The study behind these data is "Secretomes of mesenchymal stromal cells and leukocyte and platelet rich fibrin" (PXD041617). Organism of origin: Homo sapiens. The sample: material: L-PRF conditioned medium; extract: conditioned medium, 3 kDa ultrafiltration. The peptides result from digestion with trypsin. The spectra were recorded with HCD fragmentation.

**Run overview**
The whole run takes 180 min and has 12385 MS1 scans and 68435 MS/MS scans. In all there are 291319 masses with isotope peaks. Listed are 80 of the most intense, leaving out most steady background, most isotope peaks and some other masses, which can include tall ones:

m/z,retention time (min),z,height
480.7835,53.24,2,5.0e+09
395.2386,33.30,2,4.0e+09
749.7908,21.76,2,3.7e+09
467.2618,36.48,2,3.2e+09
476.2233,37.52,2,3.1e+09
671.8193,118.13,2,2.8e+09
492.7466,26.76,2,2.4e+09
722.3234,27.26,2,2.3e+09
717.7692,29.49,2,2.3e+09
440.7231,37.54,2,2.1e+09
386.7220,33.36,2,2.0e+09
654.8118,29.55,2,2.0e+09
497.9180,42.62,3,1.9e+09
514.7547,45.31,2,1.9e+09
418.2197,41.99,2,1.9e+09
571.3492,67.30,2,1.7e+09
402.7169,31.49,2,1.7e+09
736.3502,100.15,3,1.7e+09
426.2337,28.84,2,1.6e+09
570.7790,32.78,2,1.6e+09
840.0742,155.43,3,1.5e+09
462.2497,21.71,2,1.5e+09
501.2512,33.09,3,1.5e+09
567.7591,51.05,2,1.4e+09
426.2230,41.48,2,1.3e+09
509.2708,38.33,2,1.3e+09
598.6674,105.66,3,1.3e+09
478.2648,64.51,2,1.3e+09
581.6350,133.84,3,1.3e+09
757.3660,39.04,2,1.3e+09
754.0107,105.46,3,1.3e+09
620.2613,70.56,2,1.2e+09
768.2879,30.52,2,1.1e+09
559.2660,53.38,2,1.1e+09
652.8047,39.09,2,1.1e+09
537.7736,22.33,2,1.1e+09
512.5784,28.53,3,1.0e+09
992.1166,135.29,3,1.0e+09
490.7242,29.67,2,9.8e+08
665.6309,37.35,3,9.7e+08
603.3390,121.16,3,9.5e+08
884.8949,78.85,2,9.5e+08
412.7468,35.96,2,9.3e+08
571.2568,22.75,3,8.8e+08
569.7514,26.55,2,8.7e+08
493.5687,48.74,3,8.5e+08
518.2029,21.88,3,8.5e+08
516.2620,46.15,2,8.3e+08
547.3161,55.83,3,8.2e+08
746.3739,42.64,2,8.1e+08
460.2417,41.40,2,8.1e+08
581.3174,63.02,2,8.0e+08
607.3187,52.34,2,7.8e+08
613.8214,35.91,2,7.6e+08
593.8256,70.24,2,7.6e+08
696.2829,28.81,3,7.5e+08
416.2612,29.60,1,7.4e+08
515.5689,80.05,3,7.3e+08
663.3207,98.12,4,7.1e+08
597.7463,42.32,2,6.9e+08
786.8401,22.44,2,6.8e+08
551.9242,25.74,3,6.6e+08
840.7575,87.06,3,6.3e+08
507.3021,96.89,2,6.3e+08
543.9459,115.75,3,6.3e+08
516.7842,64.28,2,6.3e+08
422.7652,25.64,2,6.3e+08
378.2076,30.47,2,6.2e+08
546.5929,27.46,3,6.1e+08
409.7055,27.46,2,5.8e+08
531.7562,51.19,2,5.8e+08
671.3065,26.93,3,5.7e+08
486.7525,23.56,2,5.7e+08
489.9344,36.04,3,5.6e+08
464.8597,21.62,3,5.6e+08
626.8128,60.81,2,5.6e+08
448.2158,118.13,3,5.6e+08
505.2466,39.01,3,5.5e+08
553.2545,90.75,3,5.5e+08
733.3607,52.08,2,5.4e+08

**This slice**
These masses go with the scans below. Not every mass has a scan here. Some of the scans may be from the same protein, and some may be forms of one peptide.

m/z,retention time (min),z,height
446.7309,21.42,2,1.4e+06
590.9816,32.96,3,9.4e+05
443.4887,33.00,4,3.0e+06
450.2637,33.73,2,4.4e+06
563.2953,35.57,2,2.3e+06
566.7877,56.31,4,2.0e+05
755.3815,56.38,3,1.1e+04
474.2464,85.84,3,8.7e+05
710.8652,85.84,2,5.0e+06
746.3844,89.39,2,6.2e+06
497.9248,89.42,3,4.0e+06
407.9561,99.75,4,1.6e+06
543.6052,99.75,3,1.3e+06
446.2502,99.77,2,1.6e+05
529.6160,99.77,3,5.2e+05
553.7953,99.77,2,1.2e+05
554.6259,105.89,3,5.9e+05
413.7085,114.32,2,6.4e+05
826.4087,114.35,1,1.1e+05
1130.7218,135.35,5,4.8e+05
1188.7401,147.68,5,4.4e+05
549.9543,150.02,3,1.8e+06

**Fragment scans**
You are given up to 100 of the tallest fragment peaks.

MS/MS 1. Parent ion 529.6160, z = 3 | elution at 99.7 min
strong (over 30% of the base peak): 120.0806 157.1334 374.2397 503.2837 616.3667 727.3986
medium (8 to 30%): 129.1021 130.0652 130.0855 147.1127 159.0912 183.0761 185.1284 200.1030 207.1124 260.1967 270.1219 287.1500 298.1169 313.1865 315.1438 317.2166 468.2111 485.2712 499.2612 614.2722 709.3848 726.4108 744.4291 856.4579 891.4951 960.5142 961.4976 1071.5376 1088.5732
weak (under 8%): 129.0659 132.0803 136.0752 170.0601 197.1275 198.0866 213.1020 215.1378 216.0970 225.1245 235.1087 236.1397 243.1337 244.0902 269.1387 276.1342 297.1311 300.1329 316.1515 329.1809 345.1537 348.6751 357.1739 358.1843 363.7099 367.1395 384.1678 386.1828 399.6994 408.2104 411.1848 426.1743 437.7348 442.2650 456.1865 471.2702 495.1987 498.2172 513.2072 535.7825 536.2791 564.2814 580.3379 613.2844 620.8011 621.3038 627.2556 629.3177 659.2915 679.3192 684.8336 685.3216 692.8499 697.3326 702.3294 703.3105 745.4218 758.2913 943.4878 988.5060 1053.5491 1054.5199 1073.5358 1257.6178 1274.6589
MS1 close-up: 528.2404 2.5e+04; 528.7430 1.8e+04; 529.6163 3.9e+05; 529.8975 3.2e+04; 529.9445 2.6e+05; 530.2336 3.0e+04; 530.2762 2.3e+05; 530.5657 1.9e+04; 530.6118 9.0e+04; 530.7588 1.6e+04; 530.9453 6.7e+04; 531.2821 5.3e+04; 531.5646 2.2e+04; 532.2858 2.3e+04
Annotation: 147.11 is y1 +K, 260.20 is y2 +L, 317.22 is y3 +G, 374.24 is y4 +G, 503.28 is y5 +E, 616.37 is y6 +L, 744.43 is y7 +Q, 891.50 is y8 +F, 960.51 is y9 +S(-18.01), 1088.57 is y10 +Q, 1274.66 is y11 +W, 185.13 is b2 +IA, 313.19 is b3 +Q, 499.26 is b4 +W, 129.10 is y1-H2O, 130.09 is y1-NH3, 485.27 is y5-H2O, 726.41 is y7-H2O, 727.40 is y7-NH3, 363.71 is y7-H2O++, 437.73 is y8-NH3++, 943.49 is y9-NH3, 1071.54 is y10-NH3, 535.78 is y10-H2O++, 536.28 is y10-NH3++, 1257.62 is y11-NH3, 629.32 is y11-NH3++, 692.85 is y12-H2O++, 679.32 is b6-NH3, 157.13 is a2, 471.27 is a4, 198.09 is int QS(-18.01), 200.10 is int AQ, 215.14 is int LE-CO, 225.12 is int LE-H2O, 243.13 is int LE, 276.13 is int FQ, 287.15 is int QW-CO, 315.14 is int QW, 345.15 is int QS(-18.01)F, 357.17 is int LEGG, 384.17 is int WQS(-18.01), 386.18 is int AQW, 120.08 is Imm-F, 159.09 is Imm-W
Call: IAQWQS(-18.01)FQLEGGLK
Confidence in the match: highly likely
Source protein: Alpha-2-macroglobulin (A2M, P01023)

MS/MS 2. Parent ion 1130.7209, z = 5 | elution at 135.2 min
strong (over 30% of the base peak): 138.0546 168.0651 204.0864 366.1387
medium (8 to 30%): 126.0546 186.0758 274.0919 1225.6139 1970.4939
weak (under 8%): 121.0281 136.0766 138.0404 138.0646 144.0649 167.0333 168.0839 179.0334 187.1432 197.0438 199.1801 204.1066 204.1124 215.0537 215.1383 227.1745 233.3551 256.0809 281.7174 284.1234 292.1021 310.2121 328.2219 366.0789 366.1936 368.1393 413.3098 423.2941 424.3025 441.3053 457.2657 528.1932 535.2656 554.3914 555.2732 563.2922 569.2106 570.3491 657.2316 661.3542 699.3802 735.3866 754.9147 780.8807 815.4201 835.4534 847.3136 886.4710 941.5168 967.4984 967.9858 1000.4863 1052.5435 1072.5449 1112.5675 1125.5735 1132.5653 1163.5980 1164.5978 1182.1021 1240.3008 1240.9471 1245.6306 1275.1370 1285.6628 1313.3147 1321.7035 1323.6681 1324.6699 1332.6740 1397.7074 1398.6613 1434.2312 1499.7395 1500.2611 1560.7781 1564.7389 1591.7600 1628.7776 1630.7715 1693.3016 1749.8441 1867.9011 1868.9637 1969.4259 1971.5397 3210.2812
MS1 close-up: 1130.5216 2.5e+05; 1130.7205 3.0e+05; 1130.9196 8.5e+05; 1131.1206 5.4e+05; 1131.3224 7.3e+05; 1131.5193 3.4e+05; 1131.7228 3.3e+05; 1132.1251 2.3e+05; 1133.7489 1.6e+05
Annotation: 535.27 is y4, 735.39 is y6 +TV, 1125.57 is y10, 563.29 is y10++, 1321.70 is y12 +PV, 661.35 is y12++, 835.45 is y15++ +YGK, 967.50 is y17++ +YT, 1052.54 is y19++ +GL, 1132.57 is y20++ +C(+57.02), 1182.10 is y21++ +V, 1225.61 is y22++ +S, 1275.14 is y23++ +V, 1397.71 is y25++ +MN, 227.17 is b2 +II, 328.22 is b3 +T, 441.31 is b4 +I, 554.39 is b5 +L, 941.52 is b8 +EEE, 1072.54 is b9 +M, 1285.66 is b11 +NV, 1323.67 is y24-NH3++, 310.21 is b3-H2O, 423.29 is b4-H2O, 199.18 is a2, 413.31 is a4, 138.05 is HexNAc fragment, 144.06 is HexNAc fragment, 168.07 is HexNAc-2H2O, 186.08 is HexNAc-H2O, 204.09 is HexNAc, 274.09 is NeuAc-H2O, 292.10 is NeuAc, 366.14 is HexHexNAc, 528.19 is Hex2HexNAc, 657.23 is HexHexNAcNeuAc, 1245.63 is Y0+++, 1313.31 is Y1+++, 187.14 is int IT-CO, 215.14 is int IT, 457.27 is int TILE, 136.08 is Imm-Y
Call: IITILEEEMN(+1913.68)VSVC(+57.02)GLYTYGKPVPGHVTVSIC(+57.02)R picked at isotope +1
Confidence in the match: highly likely
Source protein: Alpha-2-macroglobulin (A2M, P01023)

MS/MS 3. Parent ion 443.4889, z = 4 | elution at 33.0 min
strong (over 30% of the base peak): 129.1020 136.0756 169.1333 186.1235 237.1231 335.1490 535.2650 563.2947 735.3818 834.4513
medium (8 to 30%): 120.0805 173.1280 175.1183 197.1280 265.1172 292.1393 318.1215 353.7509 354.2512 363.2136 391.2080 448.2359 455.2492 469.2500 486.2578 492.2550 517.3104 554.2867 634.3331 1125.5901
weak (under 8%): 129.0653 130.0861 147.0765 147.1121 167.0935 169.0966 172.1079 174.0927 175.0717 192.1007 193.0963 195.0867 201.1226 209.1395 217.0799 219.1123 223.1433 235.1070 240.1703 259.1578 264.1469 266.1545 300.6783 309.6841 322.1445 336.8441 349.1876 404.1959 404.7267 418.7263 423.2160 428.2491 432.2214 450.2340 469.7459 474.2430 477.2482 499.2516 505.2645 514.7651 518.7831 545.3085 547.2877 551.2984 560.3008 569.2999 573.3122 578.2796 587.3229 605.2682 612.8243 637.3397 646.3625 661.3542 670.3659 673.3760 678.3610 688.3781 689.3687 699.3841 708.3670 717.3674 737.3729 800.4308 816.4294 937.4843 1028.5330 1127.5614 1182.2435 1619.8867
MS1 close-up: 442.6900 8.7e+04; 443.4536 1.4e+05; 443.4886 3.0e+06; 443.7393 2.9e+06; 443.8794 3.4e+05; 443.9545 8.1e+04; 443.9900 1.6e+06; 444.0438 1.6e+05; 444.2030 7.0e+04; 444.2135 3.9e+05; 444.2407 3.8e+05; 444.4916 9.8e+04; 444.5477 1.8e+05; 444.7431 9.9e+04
Annotation: 175.12 is y1 +R, 335.15 is y2 +C(+57.02), 448.24 is y3 +I, 535.27 is y4 +S, 634.33 is y5 +V, 735.38 is y6 +T, 834.45 is y7 +V, 486.26 is y8++ +H, 1028.53 is y9 +G, 514.77 is y9++, 1125.59 is y10 +P, 563.29 is y10++, 612.82 is y11++ +V, 661.35 is y12++ +P, 265.12 is b2 +TY, 322.14 is b3 +G, 450.23 is b4 +K, 547.29 is b5 +P, 646.36 is b6 +V, 800.43 is b8 +PG, 937.48 is b9 +H, 469.25 is b9++, 518.78 is b10++ +V, 569.30 is b11++ +T, 318.12 is y2-NH3, 717.37 is y6-H2O, 816.43 is y7-H2O, 477.25 is y8-H2O++, 554.29 is y10-H2O++, 432.22 is b4-H2O, 560.30 is b11-H2O++, 237.12 is a2, 167.09 is int GH-CO, 169.13 is int PV-CO, 173.13 is int VT-CO, 186.12 is int GK, 195.09 is int GH, 197.13 is int PV, 201.12 is int VT, 292.14 is int PGH, 349.19 is int YGK, 391.21 is int VPGH, 492.26 is int PGHVT, 136.08 is Imm-Y
Call: TYGKPVPGHVTVSIC(+57.02)R
Confidence in the match: almost certain
Source protein: Alpha-2-macroglobulin (A2M, P01023)

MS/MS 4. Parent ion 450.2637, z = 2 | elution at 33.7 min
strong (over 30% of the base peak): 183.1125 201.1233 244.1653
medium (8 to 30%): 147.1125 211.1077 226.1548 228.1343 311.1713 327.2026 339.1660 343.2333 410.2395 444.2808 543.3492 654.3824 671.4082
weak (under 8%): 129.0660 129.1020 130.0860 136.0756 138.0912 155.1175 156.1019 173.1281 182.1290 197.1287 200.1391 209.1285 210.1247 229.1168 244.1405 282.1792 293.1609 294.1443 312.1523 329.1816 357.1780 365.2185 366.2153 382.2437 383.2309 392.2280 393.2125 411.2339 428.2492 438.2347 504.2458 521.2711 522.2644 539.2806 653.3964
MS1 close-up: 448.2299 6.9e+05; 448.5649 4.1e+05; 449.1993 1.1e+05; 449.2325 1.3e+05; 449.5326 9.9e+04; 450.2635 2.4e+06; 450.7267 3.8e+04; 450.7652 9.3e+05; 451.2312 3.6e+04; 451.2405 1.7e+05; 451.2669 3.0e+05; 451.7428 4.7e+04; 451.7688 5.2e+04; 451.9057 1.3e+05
Annotation: 147.11 is y1 +K, 244.17 is y2 +P, 343.23 is y3 +V, 444.28 is y4 +T, 543.35 is y5 +V, 671.41 is y6 +Q, 229.12 is b2 +EV, 357.18 is b3 +Q, 129.10 is y1-H2O, 130.09 is y1-NH3, 226.15 is y2-H2O, 653.40 is y6-H2O, 654.38 is y6-NH3, 327.20 is y6-H2O++, 211.11 is b2-H2O, 339.17 is b3-H2O, 438.23 is b4-H2O, 539.28 is b5-H2O, 201.12 is a2, 329.18 is a3, 197.13 is int VP, 200.14 is int VQ-CO, 228.13 is int VQ, 428.25 is int VQVT
Call: EVQVTVPK
Confidence in the match: almost certain
Source protein: Alpha-2-macroglobulin (A2M, P01023)

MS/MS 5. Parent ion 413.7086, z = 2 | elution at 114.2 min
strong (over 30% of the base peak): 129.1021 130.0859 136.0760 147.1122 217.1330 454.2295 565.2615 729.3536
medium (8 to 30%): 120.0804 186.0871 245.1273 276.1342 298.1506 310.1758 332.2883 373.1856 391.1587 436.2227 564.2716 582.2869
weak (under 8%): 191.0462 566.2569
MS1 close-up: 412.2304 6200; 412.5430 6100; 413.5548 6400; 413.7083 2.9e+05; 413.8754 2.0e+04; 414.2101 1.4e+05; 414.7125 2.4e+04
Annotation: 147.11 is y1 +K, 310.18 is y2 +Y, 454.23 is y4 +GS, 582.29 is y5 +Q, 729.35 is y6 +F, 245.13 is b2 +PF, 373.19 is b3 +Q, 129.10 is y1-H2O, 130.09 is y1-NH3, 564.27 is y5-H2O, 565.26 is y5-NH3, 217.13 is a2, 186.09 is int QG, 276.13 is int FQ, 120.08 is Imm-F, 136.08 is Imm-Y
Call: PFQGSYK
Confidence in the match: almost certain
Source protein: Alpha-2-macroglobulin (A2M, P01023)

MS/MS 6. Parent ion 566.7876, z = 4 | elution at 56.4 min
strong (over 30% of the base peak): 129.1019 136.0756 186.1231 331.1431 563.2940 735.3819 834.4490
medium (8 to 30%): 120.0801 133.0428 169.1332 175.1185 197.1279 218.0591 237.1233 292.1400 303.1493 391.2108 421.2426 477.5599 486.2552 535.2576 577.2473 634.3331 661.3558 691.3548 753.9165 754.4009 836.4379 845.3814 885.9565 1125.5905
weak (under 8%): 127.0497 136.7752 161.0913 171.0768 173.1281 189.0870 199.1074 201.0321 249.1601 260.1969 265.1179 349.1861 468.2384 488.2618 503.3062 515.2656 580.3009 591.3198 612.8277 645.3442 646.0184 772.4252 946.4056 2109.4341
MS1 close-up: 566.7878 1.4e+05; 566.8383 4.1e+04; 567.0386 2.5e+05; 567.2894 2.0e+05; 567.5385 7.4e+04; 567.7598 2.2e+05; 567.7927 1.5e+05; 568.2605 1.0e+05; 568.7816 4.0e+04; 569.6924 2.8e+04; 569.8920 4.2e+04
Compared with scan 3, the neutral mass is about 493.19 Da heavier. Recurring here: scan 3's y5, y6, y7, y8++, y10, y10++, y11++ and y12++.
Annotation: 175.12 is y1 +R, 634.33 is y5, 735.38 is y6 +T, 834.45 is y7 +V, 486.26 is y8++ +H, 1125.59 is y10 +PG, 563.29 is y10++, 612.83 is y11++ +V, 661.36 is y12++ +P, 753.92 is y14++ +GK, 218.06 is b2 +C(+57.02)G, 331.14 is b3 +L, 577.25 is b5-H2O, 133.04 is a1, 303.15 is a3, 169.13 is int PV-CO, 186.12 is int GK, 197.13 is int PV, 237.12 is int YT-CO, 265.12 is int YT, 292.14 is int PGH, 349.19 is int YGK, 391.21 is int VPGH, 488.26 is int PVPGH, 591.32 is int PGHVTV, 136.08 is Imm-Y
Call: C(+57.02)GLYTYGKPVPGHVTVSIC(+57.02)R
Confidence in the match: almost certain
Source protein: Alpha-2-macroglobulin (A2M, P01023)

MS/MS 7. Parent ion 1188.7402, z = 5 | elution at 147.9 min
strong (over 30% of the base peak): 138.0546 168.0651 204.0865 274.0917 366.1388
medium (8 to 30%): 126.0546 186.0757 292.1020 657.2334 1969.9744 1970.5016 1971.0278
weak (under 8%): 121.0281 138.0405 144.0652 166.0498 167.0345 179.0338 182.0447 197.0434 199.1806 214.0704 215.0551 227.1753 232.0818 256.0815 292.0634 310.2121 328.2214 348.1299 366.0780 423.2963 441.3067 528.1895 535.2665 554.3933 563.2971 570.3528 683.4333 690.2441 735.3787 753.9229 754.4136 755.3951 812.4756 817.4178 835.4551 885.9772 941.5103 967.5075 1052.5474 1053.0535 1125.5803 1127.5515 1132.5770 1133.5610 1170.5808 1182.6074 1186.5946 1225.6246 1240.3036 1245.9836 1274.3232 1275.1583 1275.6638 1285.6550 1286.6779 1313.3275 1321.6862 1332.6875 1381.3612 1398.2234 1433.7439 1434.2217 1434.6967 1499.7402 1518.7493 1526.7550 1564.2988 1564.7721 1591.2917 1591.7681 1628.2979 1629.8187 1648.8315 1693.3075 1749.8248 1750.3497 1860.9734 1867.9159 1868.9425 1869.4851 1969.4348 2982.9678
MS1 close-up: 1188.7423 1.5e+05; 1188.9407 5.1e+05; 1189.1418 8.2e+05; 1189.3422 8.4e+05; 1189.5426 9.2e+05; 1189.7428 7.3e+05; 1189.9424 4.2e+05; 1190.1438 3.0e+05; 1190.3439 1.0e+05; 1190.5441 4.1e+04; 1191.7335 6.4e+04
Annotation: 535.27 is y4, 735.38 is y6 +TV, 1125.58 is y10, 563.30 is y10++, 1321.69 is y12 +PV, 753.92 is y14++ +GK, 835.46 is y15++ +Y, 885.98 is y16++ +T, 967.51 is y17++ +Y, 1052.55 is y19++ +GL, 1132.58 is y20++ +C(+57.02), 755.40 is y20+++, 1225.62 is y22++ +SV, 817.42 is y22+++, 1275.16 is y23++ +V, 1526.76 is y27++, 227.18 is b2 +II, 328.22 is b3 +T, 441.31 is b4 +I, 554.39 is b5 +L, 683.43 is b6 +E, 812.48 is b7 +E, 941.51 is b8 +E, 1186.59 is b10 +MN, 1285.66 is b11 +V, 310.21 is b3-H2O, 423.30 is b4-H2O, 199.18 is a2, 138.05 is HexNAc fragment, 144.07 is HexNAc fragment, 168.07 is HexNAc-2H2O, 186.08 is HexNAc-H2O, 204.09 is HexNAc, 274.09 is NeuAc-H2O, 292.10 is NeuAc, 366.14 is HexHexNAc, 528.19 is Hex2HexNAc, 657.23 is HexHexNAcNeuAc, 1313.33 is Y1+++, 1867.92 is Y0++, 1053.05 is y19++ isotope, 1275.66 is y23++ isotope
Call: IITILEEEMN(+2204.77)VSVC(+57.02)GLYTYGKPVPGHVTVSIC(+57.02)R
Confidence in the match: highly likely
Source protein: Alpha-2-macroglobulin (A2M, P01023)

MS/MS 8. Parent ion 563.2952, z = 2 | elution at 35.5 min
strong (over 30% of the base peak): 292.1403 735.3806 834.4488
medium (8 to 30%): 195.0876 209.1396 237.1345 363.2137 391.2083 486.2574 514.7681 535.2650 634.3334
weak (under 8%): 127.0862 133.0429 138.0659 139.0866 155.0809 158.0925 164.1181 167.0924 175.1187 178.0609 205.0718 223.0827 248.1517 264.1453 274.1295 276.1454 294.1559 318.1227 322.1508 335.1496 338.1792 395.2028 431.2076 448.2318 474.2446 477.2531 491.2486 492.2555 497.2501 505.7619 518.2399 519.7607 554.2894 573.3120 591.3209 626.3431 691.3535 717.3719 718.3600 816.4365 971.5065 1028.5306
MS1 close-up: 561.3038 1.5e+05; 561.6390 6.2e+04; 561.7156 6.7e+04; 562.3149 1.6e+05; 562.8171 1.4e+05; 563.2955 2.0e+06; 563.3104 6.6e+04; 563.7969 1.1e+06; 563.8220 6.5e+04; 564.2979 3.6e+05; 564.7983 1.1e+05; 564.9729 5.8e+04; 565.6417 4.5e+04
Relative to scan 3, this peptide measures about 645.35 Da lighter. The peaks in common include scan 3's y3, y4, y5, y6, y7, y8++, y9 and y9++. Moved by the same mass: scan 3's b8 to 155.08 (b2 here), b9 to 292.14 (b3 here).
Annotation: 175.12 is y1 +R, 335.15 is y2 +C(+57.02), 448.23 is y3 +I, 535.27 is y4 +S, 634.33 is y5 +V, 735.38 is y6 +T, 834.45 is y7 +V, 971.51 is y8 +H, 486.26 is y8++, 1028.53 is y9 +G, 514.77 is y9++, 155.08 is b2 +PG, 292.14 is b3 +H, 391.21 is b4 +V, 492.26 is b5 +T, 591.32 is b6 +V, 158.09 is y1-NH3, 318.12 is y2-NH3, 431.21 is y3-NH3, 518.24 is y4-NH3, 717.37 is y6-H2O, 718.36 is y6-NH3, 816.44 is y7-H2O, 477.25 is y8-H2O++, 505.76 is y9-H2O++, 274.13 is b3-H2O, 474.24 is b5-H2O, 573.31 is b6-H2O, 127.09 is a2, 264.15 is a3, 363.21 is a4, 554.29 is parent-H2O++, 167.09 is int GH-CO, 195.09 is int GH, 209.14 is int HV-CO, 237.13 is int HV, 294.16 is int GHV, 338.18 is int HVT, 395.20 is int GHVT, 133.04 is Imm-C(cam)
Call: PGHVTVSIC(+57.02)R
Confidence in the match: almost certain
Source protein: Alpha-2-macroglobulin (A2M, P01023)

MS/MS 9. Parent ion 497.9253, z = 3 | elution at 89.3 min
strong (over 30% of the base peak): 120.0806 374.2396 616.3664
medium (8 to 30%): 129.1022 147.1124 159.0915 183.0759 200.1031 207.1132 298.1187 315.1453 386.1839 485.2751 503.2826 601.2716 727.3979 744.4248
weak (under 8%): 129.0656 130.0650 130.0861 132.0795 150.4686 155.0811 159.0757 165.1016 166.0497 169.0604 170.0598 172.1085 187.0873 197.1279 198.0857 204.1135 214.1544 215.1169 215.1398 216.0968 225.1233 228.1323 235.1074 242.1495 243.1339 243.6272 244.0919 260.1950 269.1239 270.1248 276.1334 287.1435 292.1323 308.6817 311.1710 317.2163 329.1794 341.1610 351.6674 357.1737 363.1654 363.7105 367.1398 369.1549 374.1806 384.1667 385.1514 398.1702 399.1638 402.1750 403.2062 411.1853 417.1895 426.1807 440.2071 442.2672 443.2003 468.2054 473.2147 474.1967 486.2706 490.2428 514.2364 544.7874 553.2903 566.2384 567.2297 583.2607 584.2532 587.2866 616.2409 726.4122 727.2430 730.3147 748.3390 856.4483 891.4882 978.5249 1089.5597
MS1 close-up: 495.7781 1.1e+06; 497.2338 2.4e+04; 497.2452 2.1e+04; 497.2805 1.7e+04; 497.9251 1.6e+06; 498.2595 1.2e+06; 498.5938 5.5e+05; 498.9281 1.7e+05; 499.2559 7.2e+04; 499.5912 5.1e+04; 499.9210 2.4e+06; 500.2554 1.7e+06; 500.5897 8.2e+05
Against scan 1, this peptide measures about 95.07 Da lighter. Recurring here: scan 1's y1, y2, y3, y4, y5, y6, y7 and y8.
Annotation: 147.11 is y1 +K, 260.20 is y2 +L, 317.22 is y3 +G, 374.24 is y4 +G, 503.28 is y5 +E, 616.37 is y6 +L, 308.68 is y6++, 744.42 is y7 +Q, 891.49 is y8 +F, 978.52 is y9 +S, 200.10 is b2 +AQ, 386.18 is b3 +W, 514.24 is b4 +Q, 601.27 is b5 +S, 748.34 is b6 +F, 129.10 is y1-H2O, 130.09 is y1-NH3, 485.28 is y5-H2O, 243.63 is y5-NH3++, 726.41 is y7-H2O, 727.40 is y7-NH3, 363.71 is y7-H2O++, 1089.56 is y10-NH3, 544.79 is y10-H2O++, 183.08 is b2-NH3, 369.15 is b3-NH3, 583.26 is b5-H2O, 584.25 is b5-NH3, 172.11 is a2, 198.09 is int QS-H2O, 207.11 is int SF-CO, 214.15 is int QL-CO, 215.14 is int LE-CO, 216.10 is int QS, 225.12 is int LE-H2O, 228.13 is int GGL, 235.11 is int SF, 242.15 is int QL, 243.13 is int LE, 244.09 is int EGG, 276.13 is int FQ, 315.15 is int QW, 357.17 is int LEGG, 363.17 is int QSF, 384.17 is int WQS-H2O, 402.18 is int WQS, 443.20 is int QWQ, 120.08 is Imm-F, 159.09 is Imm-W
Call: AQWQSFQLEGGLK
Confidence in the match: almost certain
Source protein: Alpha-2-macroglobulin (A2M, P01023)

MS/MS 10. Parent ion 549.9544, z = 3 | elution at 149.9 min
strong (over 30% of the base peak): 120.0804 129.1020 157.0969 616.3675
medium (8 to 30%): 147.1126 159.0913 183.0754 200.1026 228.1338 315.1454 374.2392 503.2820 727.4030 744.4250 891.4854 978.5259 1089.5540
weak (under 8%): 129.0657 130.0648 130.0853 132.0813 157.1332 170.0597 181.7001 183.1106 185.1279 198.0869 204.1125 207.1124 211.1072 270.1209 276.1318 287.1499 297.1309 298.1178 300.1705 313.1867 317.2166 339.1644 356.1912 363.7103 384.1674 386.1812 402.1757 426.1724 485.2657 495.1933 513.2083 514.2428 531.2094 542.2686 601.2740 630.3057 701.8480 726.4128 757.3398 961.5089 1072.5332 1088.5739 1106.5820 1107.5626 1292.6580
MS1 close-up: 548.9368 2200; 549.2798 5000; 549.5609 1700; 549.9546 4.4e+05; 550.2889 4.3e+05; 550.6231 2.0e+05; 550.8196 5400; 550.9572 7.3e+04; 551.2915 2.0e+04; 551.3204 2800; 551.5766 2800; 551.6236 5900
Compared with scan 1, the neutral mass is about 61.02 Da heavier. Recurring here: scan 1's y1, y3, y4, y5, y6, y7 and y8.
Annotation: 147.11 is y1 +K, 317.22 is y3 +GL, 374.24 is y4 +G, 503.28 is y5 +E, 616.37 is y6 +L, 744.43 is y7 +Q, 891.49 is y8 +F, 978.53 is y9 +S, 1106.58 is y10 +Q, 1292.66 is y11 +W, 157.10 is b1 +(+43.01)-I, 228.13 is b2 +A, 356.19 is b3 +Q, 542.27 is b4 +W, 130.09 is y1-NH3, 485.27 is y5-H2O, 300.17 is y6-NH3++, 726.41 is y7-H2O, 727.40 is y7-NH3, 363.71 is y7-H2O++, 961.51 is y9-NH3, 1088.57 is y10-H2O, 1089.55 is y10-NH3, 701.85 is y12-H2O++, 339.16 is b3-NH3, 129.10 is a1, 200.10 is int AQ, 276.13 is int FQ, 287.15 is int QW-CO, 315.15 is int QW, 384.17 is int WQS-H2O, 386.18 is int AQW, 402.18 is int WQS, 514.24 is int AQWQ, 120.08 is Imm-F, 159.09 is Imm-W
Call: (+43.01)-IAQWQSFQLEGGLK
Confidence in the match: more likely than not
Source protein: Alpha-2-macroglobulin (A2M, P01023), if the peptide is right

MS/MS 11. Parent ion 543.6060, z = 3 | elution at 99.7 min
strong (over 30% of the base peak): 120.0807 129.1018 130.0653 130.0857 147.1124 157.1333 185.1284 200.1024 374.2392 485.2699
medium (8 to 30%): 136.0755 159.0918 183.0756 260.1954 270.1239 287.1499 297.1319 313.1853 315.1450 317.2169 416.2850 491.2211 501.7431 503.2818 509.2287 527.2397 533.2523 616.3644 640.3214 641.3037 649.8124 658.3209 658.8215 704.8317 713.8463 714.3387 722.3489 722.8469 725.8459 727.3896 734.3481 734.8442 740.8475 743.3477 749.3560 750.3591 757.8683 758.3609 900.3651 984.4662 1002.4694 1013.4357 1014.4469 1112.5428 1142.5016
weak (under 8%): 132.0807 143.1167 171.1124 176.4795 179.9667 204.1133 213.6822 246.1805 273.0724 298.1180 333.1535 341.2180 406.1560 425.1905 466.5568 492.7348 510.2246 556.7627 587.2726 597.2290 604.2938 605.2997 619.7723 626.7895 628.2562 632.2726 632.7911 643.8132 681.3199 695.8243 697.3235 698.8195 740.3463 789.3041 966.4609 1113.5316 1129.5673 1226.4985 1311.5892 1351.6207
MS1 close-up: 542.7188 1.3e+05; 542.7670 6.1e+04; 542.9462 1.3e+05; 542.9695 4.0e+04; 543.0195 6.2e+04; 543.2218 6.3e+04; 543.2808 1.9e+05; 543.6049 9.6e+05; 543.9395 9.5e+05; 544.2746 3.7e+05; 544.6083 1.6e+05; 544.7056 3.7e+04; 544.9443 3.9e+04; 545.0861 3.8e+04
Relative to scan 1, this peptide measures about 41.97 Da heavier. Recurring here: that scan's b2, b3, y1, y2, y3 and y4. Moved by the same mass: scan 1's y9 to 1002.47.
Annotation: 147.11 is y1 +K, 260.20 is y2 +L, 317.22 is y3 +G, 374.24 is y4 +G, 527.24 is y5 +E(+23.96), 640.32 is y6 +L, 1002.47 is y9 +SFQ, 501.74 is y9++, 658.82 is y11++ +WQ, 722.85 is y12++ +Q, 758.36 is y13++ +A, 185.13 is b2 +IA, 313.19 is b3 +Q, 129.10 is y1-H2O, 130.09 is y1-NH3, 509.23 is y5-H2O, 984.47 is y9-H2O, 492.73 is y9-H2O++, 1112.54 is y10-H2O, 556.76 is y10-H2O++, 649.81 is y11-H2O++, 713.85 is y12-H2O++, 714.34 is y12-NH3++, 749.36 is y13-H2O++, 697.32 is b6-NH3, 157.13 is a2, 143.12 is int GL-CO, 171.11 is int GL, 200.10 is int AQ, 287.15 is int QW-CO, 315.15 is int QW, 491.22 is int QSFQ, 120.08 is Imm-F, 159.09 is Imm-W
Call: IAQWQSFQLEGGLK with an aluminium ion in place of three protons (+23.958 Da); the site is not settled
Confidence in the match: highly likely
Source protein: Alpha-2-macroglobulin (A2M, P01023)

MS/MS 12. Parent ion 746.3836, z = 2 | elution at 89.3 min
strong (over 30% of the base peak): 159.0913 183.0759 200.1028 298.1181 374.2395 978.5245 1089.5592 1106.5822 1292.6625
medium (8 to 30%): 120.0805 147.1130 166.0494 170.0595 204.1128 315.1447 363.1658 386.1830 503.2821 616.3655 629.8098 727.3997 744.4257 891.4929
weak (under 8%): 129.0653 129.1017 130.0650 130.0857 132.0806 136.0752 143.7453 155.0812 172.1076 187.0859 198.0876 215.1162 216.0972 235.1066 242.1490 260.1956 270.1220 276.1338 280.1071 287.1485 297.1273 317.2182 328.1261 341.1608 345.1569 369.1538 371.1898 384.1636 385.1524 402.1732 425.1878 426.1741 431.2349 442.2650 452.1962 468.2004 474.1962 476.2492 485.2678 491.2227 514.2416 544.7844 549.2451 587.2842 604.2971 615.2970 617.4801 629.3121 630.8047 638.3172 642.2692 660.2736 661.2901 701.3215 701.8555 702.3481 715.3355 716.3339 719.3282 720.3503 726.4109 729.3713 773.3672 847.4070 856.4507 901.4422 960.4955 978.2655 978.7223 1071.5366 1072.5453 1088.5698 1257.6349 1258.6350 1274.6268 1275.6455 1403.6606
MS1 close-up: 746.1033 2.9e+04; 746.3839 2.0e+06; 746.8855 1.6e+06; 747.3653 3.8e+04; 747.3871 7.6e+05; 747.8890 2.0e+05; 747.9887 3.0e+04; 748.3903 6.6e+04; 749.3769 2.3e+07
Same neutral mass as scan 9, at another charge and at about the same time. Recurring here: scan 9's y2, y3, y4, y5, y6, y7, y8 and y9.
Annotation: 147.11 is y1 +K, 260.20 is y2 +L, 317.22 is y3 +G, 374.24 is y4 +G, 503.28 is y5 +E, 616.37 is y6 +L, 744.43 is y7 +Q, 891.49 is y8 +F, 978.52 is y9 +S, 1106.58 is y10 +Q, 1292.66 is y11 +W, 200.10 is b2 +AQ, 386.18 is b3 +W, 514.24 is b4 +Q, 129.10 is y1-H2O, 130.09 is y1-NH3, 485.27 is y5-H2O, 726.41 is y7-H2O, 727.40 is y7-NH3, 1088.57 is y10-H2O, 1089.56 is y10-NH3, 544.78 is y10-H2O++, 1275.65 is y11-NH3, 638.32 is y11-NH3++, 701.86 is y12-H2O++, 702.35 is y12-NH3++, 183.08 is b2-NH3, 369.15 is b3-NH3, 172.11 is a2, 198.09 is int QS-H2O, 216.10 is int QS, 235.11 is int SF, 242.15 is int QL, 276.13 is int FQ, 287.15 is int QW-CO, 315.14 is int QW, 345.16 is int QSF-H2O, 363.17 is int QSF, 371.19 is int QLE, 476.25 is int SFQL, 491.22 is int QSFQ, 549.25 is int WQSF, 120.08 is Imm-F, 159.09 is Imm-W
Call: AQWQSFQLEGGLK
Confidence in the match: almost certain
Source protein: Alpha-2-macroglobulin (A2M, P01023)

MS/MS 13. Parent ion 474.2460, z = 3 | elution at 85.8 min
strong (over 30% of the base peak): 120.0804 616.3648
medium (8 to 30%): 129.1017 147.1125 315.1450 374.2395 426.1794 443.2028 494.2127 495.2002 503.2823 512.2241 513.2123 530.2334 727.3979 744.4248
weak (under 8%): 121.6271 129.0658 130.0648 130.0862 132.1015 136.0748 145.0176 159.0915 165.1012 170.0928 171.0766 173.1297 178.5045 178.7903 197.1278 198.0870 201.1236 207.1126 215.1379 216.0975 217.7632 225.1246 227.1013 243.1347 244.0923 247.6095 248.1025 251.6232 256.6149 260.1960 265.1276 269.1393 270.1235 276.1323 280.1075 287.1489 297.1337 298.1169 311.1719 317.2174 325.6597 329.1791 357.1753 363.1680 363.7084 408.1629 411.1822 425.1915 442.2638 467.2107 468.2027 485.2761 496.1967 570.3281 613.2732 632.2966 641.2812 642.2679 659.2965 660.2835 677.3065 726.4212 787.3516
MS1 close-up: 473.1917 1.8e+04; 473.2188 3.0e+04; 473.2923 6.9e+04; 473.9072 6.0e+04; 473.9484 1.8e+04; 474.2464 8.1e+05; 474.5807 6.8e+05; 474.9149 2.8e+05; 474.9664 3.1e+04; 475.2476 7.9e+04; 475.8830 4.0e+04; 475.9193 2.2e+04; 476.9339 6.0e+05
Against scan 12, this peptide measures about 71.04 Da lighter. Recurring here: scan 12's y1, y2, y3, y4, y5, y6 and y7. Moved by the same mass: scan 12's b3 to 315.15 (b2 here), b4 to 443.20 (b3 here).
Annotation: 147.11 is y1 +K, 260.20 is y2 +L, 317.22 is y3 +G, 374.24 is y4 +G, 503.28 is y5 +E, 616.36 is y6 +L, 744.42 is y7 +Q, 315.15 is b2 +QW, 443.20 is b3 +Q, 530.23 is b4 +S, 677.31 is b5 +F, 129.10 is y1-H2O, 130.09 is y1-NH3, 485.28 is y5-H2O, 727.40 is y7-NH3, 363.71 is y7-H2O++, 297.13 is b2-H2O, 298.12 is b2-NH3, 425.19 is b3-H2O, 426.18 is b3-NH3, 512.22 is b4-H2O, 513.21 is b4-NH3, 659.30 is b5-H2O, 787.35 is b6-H2O, 287.15 is a2, 198.09 is int QS-H2O, 215.14 is int LE-CO, 216.10 is int QS, 225.12 is int LE-H2O, 243.13 is int LE, 244.09 is int EGG, 276.13 is int FQ, 357.18 is int LEGG, 363.17 is int QSF, 120.08 is Imm-F, 159.09 is Imm-W
Call: QWQSFQLEGGLK
Confidence in the match: almost certain
Source protein: Alpha-2-macroglobulin (A2M, P01023)

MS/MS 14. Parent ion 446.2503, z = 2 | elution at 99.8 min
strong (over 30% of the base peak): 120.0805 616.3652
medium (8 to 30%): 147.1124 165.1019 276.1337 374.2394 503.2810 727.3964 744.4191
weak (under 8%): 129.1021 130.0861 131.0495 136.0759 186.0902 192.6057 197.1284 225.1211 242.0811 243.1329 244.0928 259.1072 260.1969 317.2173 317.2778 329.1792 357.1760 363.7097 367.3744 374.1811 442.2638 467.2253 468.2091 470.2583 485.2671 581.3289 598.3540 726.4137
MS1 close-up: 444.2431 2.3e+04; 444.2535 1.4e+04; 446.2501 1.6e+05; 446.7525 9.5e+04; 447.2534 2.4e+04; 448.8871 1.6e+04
Compared with scan 13, the neutral mass is about 529.23 Da lighter. Shared peaks include scan 13's y1, y2, y3, y4, y5, y6 and y7.
Annotation: 147.11 is y1 +K, 260.20 is y2 +L, 317.22 is y3 +G, 374.24 is y4 +G, 503.28 is y5 +E, 616.37 is y6 +L, 744.42 is y7 +Q, 276.13 is b2 +FQ, 129.10 is y1-H2O, 130.09 is y1-NH3, 485.27 is y5-H2O, 598.35 is y6-H2O, 726.41 is y7-H2O, 727.40 is y7-NH3, 363.71 is y7-H2O++, 259.11 is b2-NH3, 225.12 is int LE-H2O, 243.13 is int LE, 244.09 is int EGG, 357.18 is int LEGG, 120.08 is Imm-F
Call: FQLEGGLK
Confidence in the match: almost certain
Source protein: Alpha-2-macroglobulin (A2M, P01023)

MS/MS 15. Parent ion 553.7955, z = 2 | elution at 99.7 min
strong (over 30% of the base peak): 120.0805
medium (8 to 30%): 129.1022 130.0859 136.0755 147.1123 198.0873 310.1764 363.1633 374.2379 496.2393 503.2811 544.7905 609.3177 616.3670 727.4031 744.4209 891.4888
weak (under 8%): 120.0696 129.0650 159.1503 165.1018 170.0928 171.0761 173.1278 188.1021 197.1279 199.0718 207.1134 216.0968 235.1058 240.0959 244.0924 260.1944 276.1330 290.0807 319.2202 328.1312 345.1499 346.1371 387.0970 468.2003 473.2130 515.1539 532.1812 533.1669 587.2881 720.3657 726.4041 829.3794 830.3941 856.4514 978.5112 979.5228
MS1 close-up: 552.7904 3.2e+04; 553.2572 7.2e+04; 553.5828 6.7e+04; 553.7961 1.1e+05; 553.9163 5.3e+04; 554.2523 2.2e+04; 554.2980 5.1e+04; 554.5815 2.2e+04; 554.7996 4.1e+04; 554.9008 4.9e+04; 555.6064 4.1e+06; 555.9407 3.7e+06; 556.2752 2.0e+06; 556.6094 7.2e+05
Relative to scan 14, this peptide measures about 215.09 Da heavier. The two peak together, so the shorter may have broken off the longer in the ion source. Recurring here: scan 14's y1, y2, y4, y5, y6 and y7.
Annotation: 147.11 is y1 +K, 260.19 is y2 +L, 374.24 is y4 +GG, 503.28 is y5 +E, 616.37 is y6 +L, 744.42 is y7 +Q, 891.49 is y8 +F, 978.51 is y9 +S, 216.10 is b2 +QS, 363.16 is b3 +F, 129.10 is y1-H2O, 130.09 is y1-NH3, 726.40 is y7-H2O, 727.40 is y7-NH3, 198.09 is b2-H2O, 199.07 is b2-NH3, 345.15 is b3-H2O, 346.14 is b3-NH3, 473.21 is b4-H2O, 587.29 is b5-NH3, 829.38 is b8-H2O, 188.10 is a2, 544.79 is parent-H2O++, 207.11 is int SF-CO, 235.11 is int SF, 244.09 is int EGG, 276.13 is int FQ, 120.08 is Imm-F, 979.52 is y9 isotope
Call: QSFQLEGGLK
Confidence in the match: almost certain
Source protein: Alpha-2-macroglobulin (A2M, P01023)

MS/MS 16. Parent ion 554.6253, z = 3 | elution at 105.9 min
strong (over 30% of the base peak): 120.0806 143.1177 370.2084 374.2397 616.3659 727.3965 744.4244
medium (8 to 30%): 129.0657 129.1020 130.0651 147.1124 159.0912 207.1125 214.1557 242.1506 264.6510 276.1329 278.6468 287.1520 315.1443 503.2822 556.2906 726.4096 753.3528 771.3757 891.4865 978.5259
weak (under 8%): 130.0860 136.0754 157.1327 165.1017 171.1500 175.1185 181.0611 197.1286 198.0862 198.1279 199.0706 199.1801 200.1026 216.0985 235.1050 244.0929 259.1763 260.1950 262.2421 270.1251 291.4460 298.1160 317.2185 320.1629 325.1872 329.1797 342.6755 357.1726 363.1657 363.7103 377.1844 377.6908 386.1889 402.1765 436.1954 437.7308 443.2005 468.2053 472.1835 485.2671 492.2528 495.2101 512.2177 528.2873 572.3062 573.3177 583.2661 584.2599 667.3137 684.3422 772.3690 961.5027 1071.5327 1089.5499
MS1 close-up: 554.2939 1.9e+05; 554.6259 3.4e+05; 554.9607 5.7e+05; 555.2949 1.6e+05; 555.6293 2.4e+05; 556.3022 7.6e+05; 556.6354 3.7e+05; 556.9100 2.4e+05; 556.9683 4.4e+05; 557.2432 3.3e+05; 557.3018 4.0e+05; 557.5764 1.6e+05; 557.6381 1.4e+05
Compared with scan 11, this peptide measures about 33.06 Da heavier. Recurring here: that scan's y1, y2, y3 and y4.
Annotation: 147.11 is y1 +K, 260.20 is y2 +L, 317.22 is y3 +G, 374.24 is y4 +G, 503.28 is y5 +E, 616.37 is y6 +L, 744.42 is y7 +Q, 891.49 is y8 +F, 978.53 is y9 +S, 242.15 is b2 +(+57.02)-IA, 370.21 is b3 +Q, 556.29 is b4 +W, 684.34 is b5 +Q, 771.38 is b6 +S, 129.10 is y1-H2O, 130.09 is y1-NH3, 485.27 is y5-H2O, 726.41 is y7-H2O, 727.40 is y7-NH3, 363.71 is y7-H2O++, 961.50 is y9-NH3, 1089.55 is y10-NH3, 667.31 is b5-NH3, 143.12 is a1, 214.16 is a2, 198.09 is int QS-H2O, 200.10 is int AQ, 216.10 is int QS, 244.09 is int EGG, 276.13 is int FQ, 287.15 is int QW-CO, 315.14 is int QW, 363.17 is int QSF, 402.18 is int WQS, 443.20 is int QWQ, 120.08 is Imm-F, 159.09 is Imm-W
Call: (+57.02)-IAQWQSFQLEGGLK
Confidence in the match: more likely than not
Source protein: Alpha-2-macroglobulin (A2M, P01023), if the peptide is right

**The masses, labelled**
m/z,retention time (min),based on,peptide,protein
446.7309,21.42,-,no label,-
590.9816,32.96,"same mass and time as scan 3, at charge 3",TYGKPVPGHVTVSIC(+57.02)R,A2M
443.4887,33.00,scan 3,TYGKPVPGHVTVSIC(+57.02)R,A2M
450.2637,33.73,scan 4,EVQVTVPK,A2M
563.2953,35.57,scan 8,PGHVTVSIC(+57.02)R,A2M
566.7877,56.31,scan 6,C(+57.02)GLYTYGKPVPGHVTVSIC(+57.02)R,A2M
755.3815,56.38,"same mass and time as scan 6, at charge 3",C(+57.02)GLYTYGKPVPGHVTVSIC(+57.02)R,A2M
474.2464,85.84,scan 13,QWQSFQLEGGLK,A2M
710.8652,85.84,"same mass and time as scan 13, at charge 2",QWQSFQLEGGLK,A2M
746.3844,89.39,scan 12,AQWQSFQLEGGLK,A2M
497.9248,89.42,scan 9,AQWQSFQLEGGLK,A2M
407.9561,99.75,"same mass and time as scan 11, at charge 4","IAQWQSFQLEGGLK and an aluminium ion in place of three protons (+23.958 Da), position not fixed by the fragments",A2M
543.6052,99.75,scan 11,IAQWQSFQLEGGLK + an aluminium ion in place of three protons (+23.958 Da) (site open),A2M
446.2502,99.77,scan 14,FQLEGGLK,A2M
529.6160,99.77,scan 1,IAQWQS(-18.01)FQLEGGLK,A2M
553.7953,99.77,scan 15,QSFQLEGGLK,A2M
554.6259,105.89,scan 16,(+57.02)-IAQWQSFQLEGGLK (uncertain),"A2M, if the peptide is right"
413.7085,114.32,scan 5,PFQGSYK,A2M
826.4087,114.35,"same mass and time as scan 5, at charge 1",PFQGSYK,A2M
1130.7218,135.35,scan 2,IITILEEEMN(+1913.68)VSVC(+57.02)GLYTYGKPVPGHVTVSIC(+57.02)R picked at isotope +1,A2M
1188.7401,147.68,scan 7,IITILEEEMN(+2204.77)VSVC(+57.02)GLYTYGKPVPGHVTVSIC(+57.02)R,A2M
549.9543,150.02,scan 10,(+43.01)-IAQWQSFQLEGGLK (uncertain),"A2M, if the peptide is right"

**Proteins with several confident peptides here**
- Scans 1, 2, 3, 4, 5, 6, 7, 8, 9, 11, 12, 13, 14 and 15: 11 peptides of Alpha-2-macroglobulin (A2M, P01023). These scans cover residues 175-188, 198-204 and 230-270 of its 1474 residues. Scans 10 and 16 may belong here too.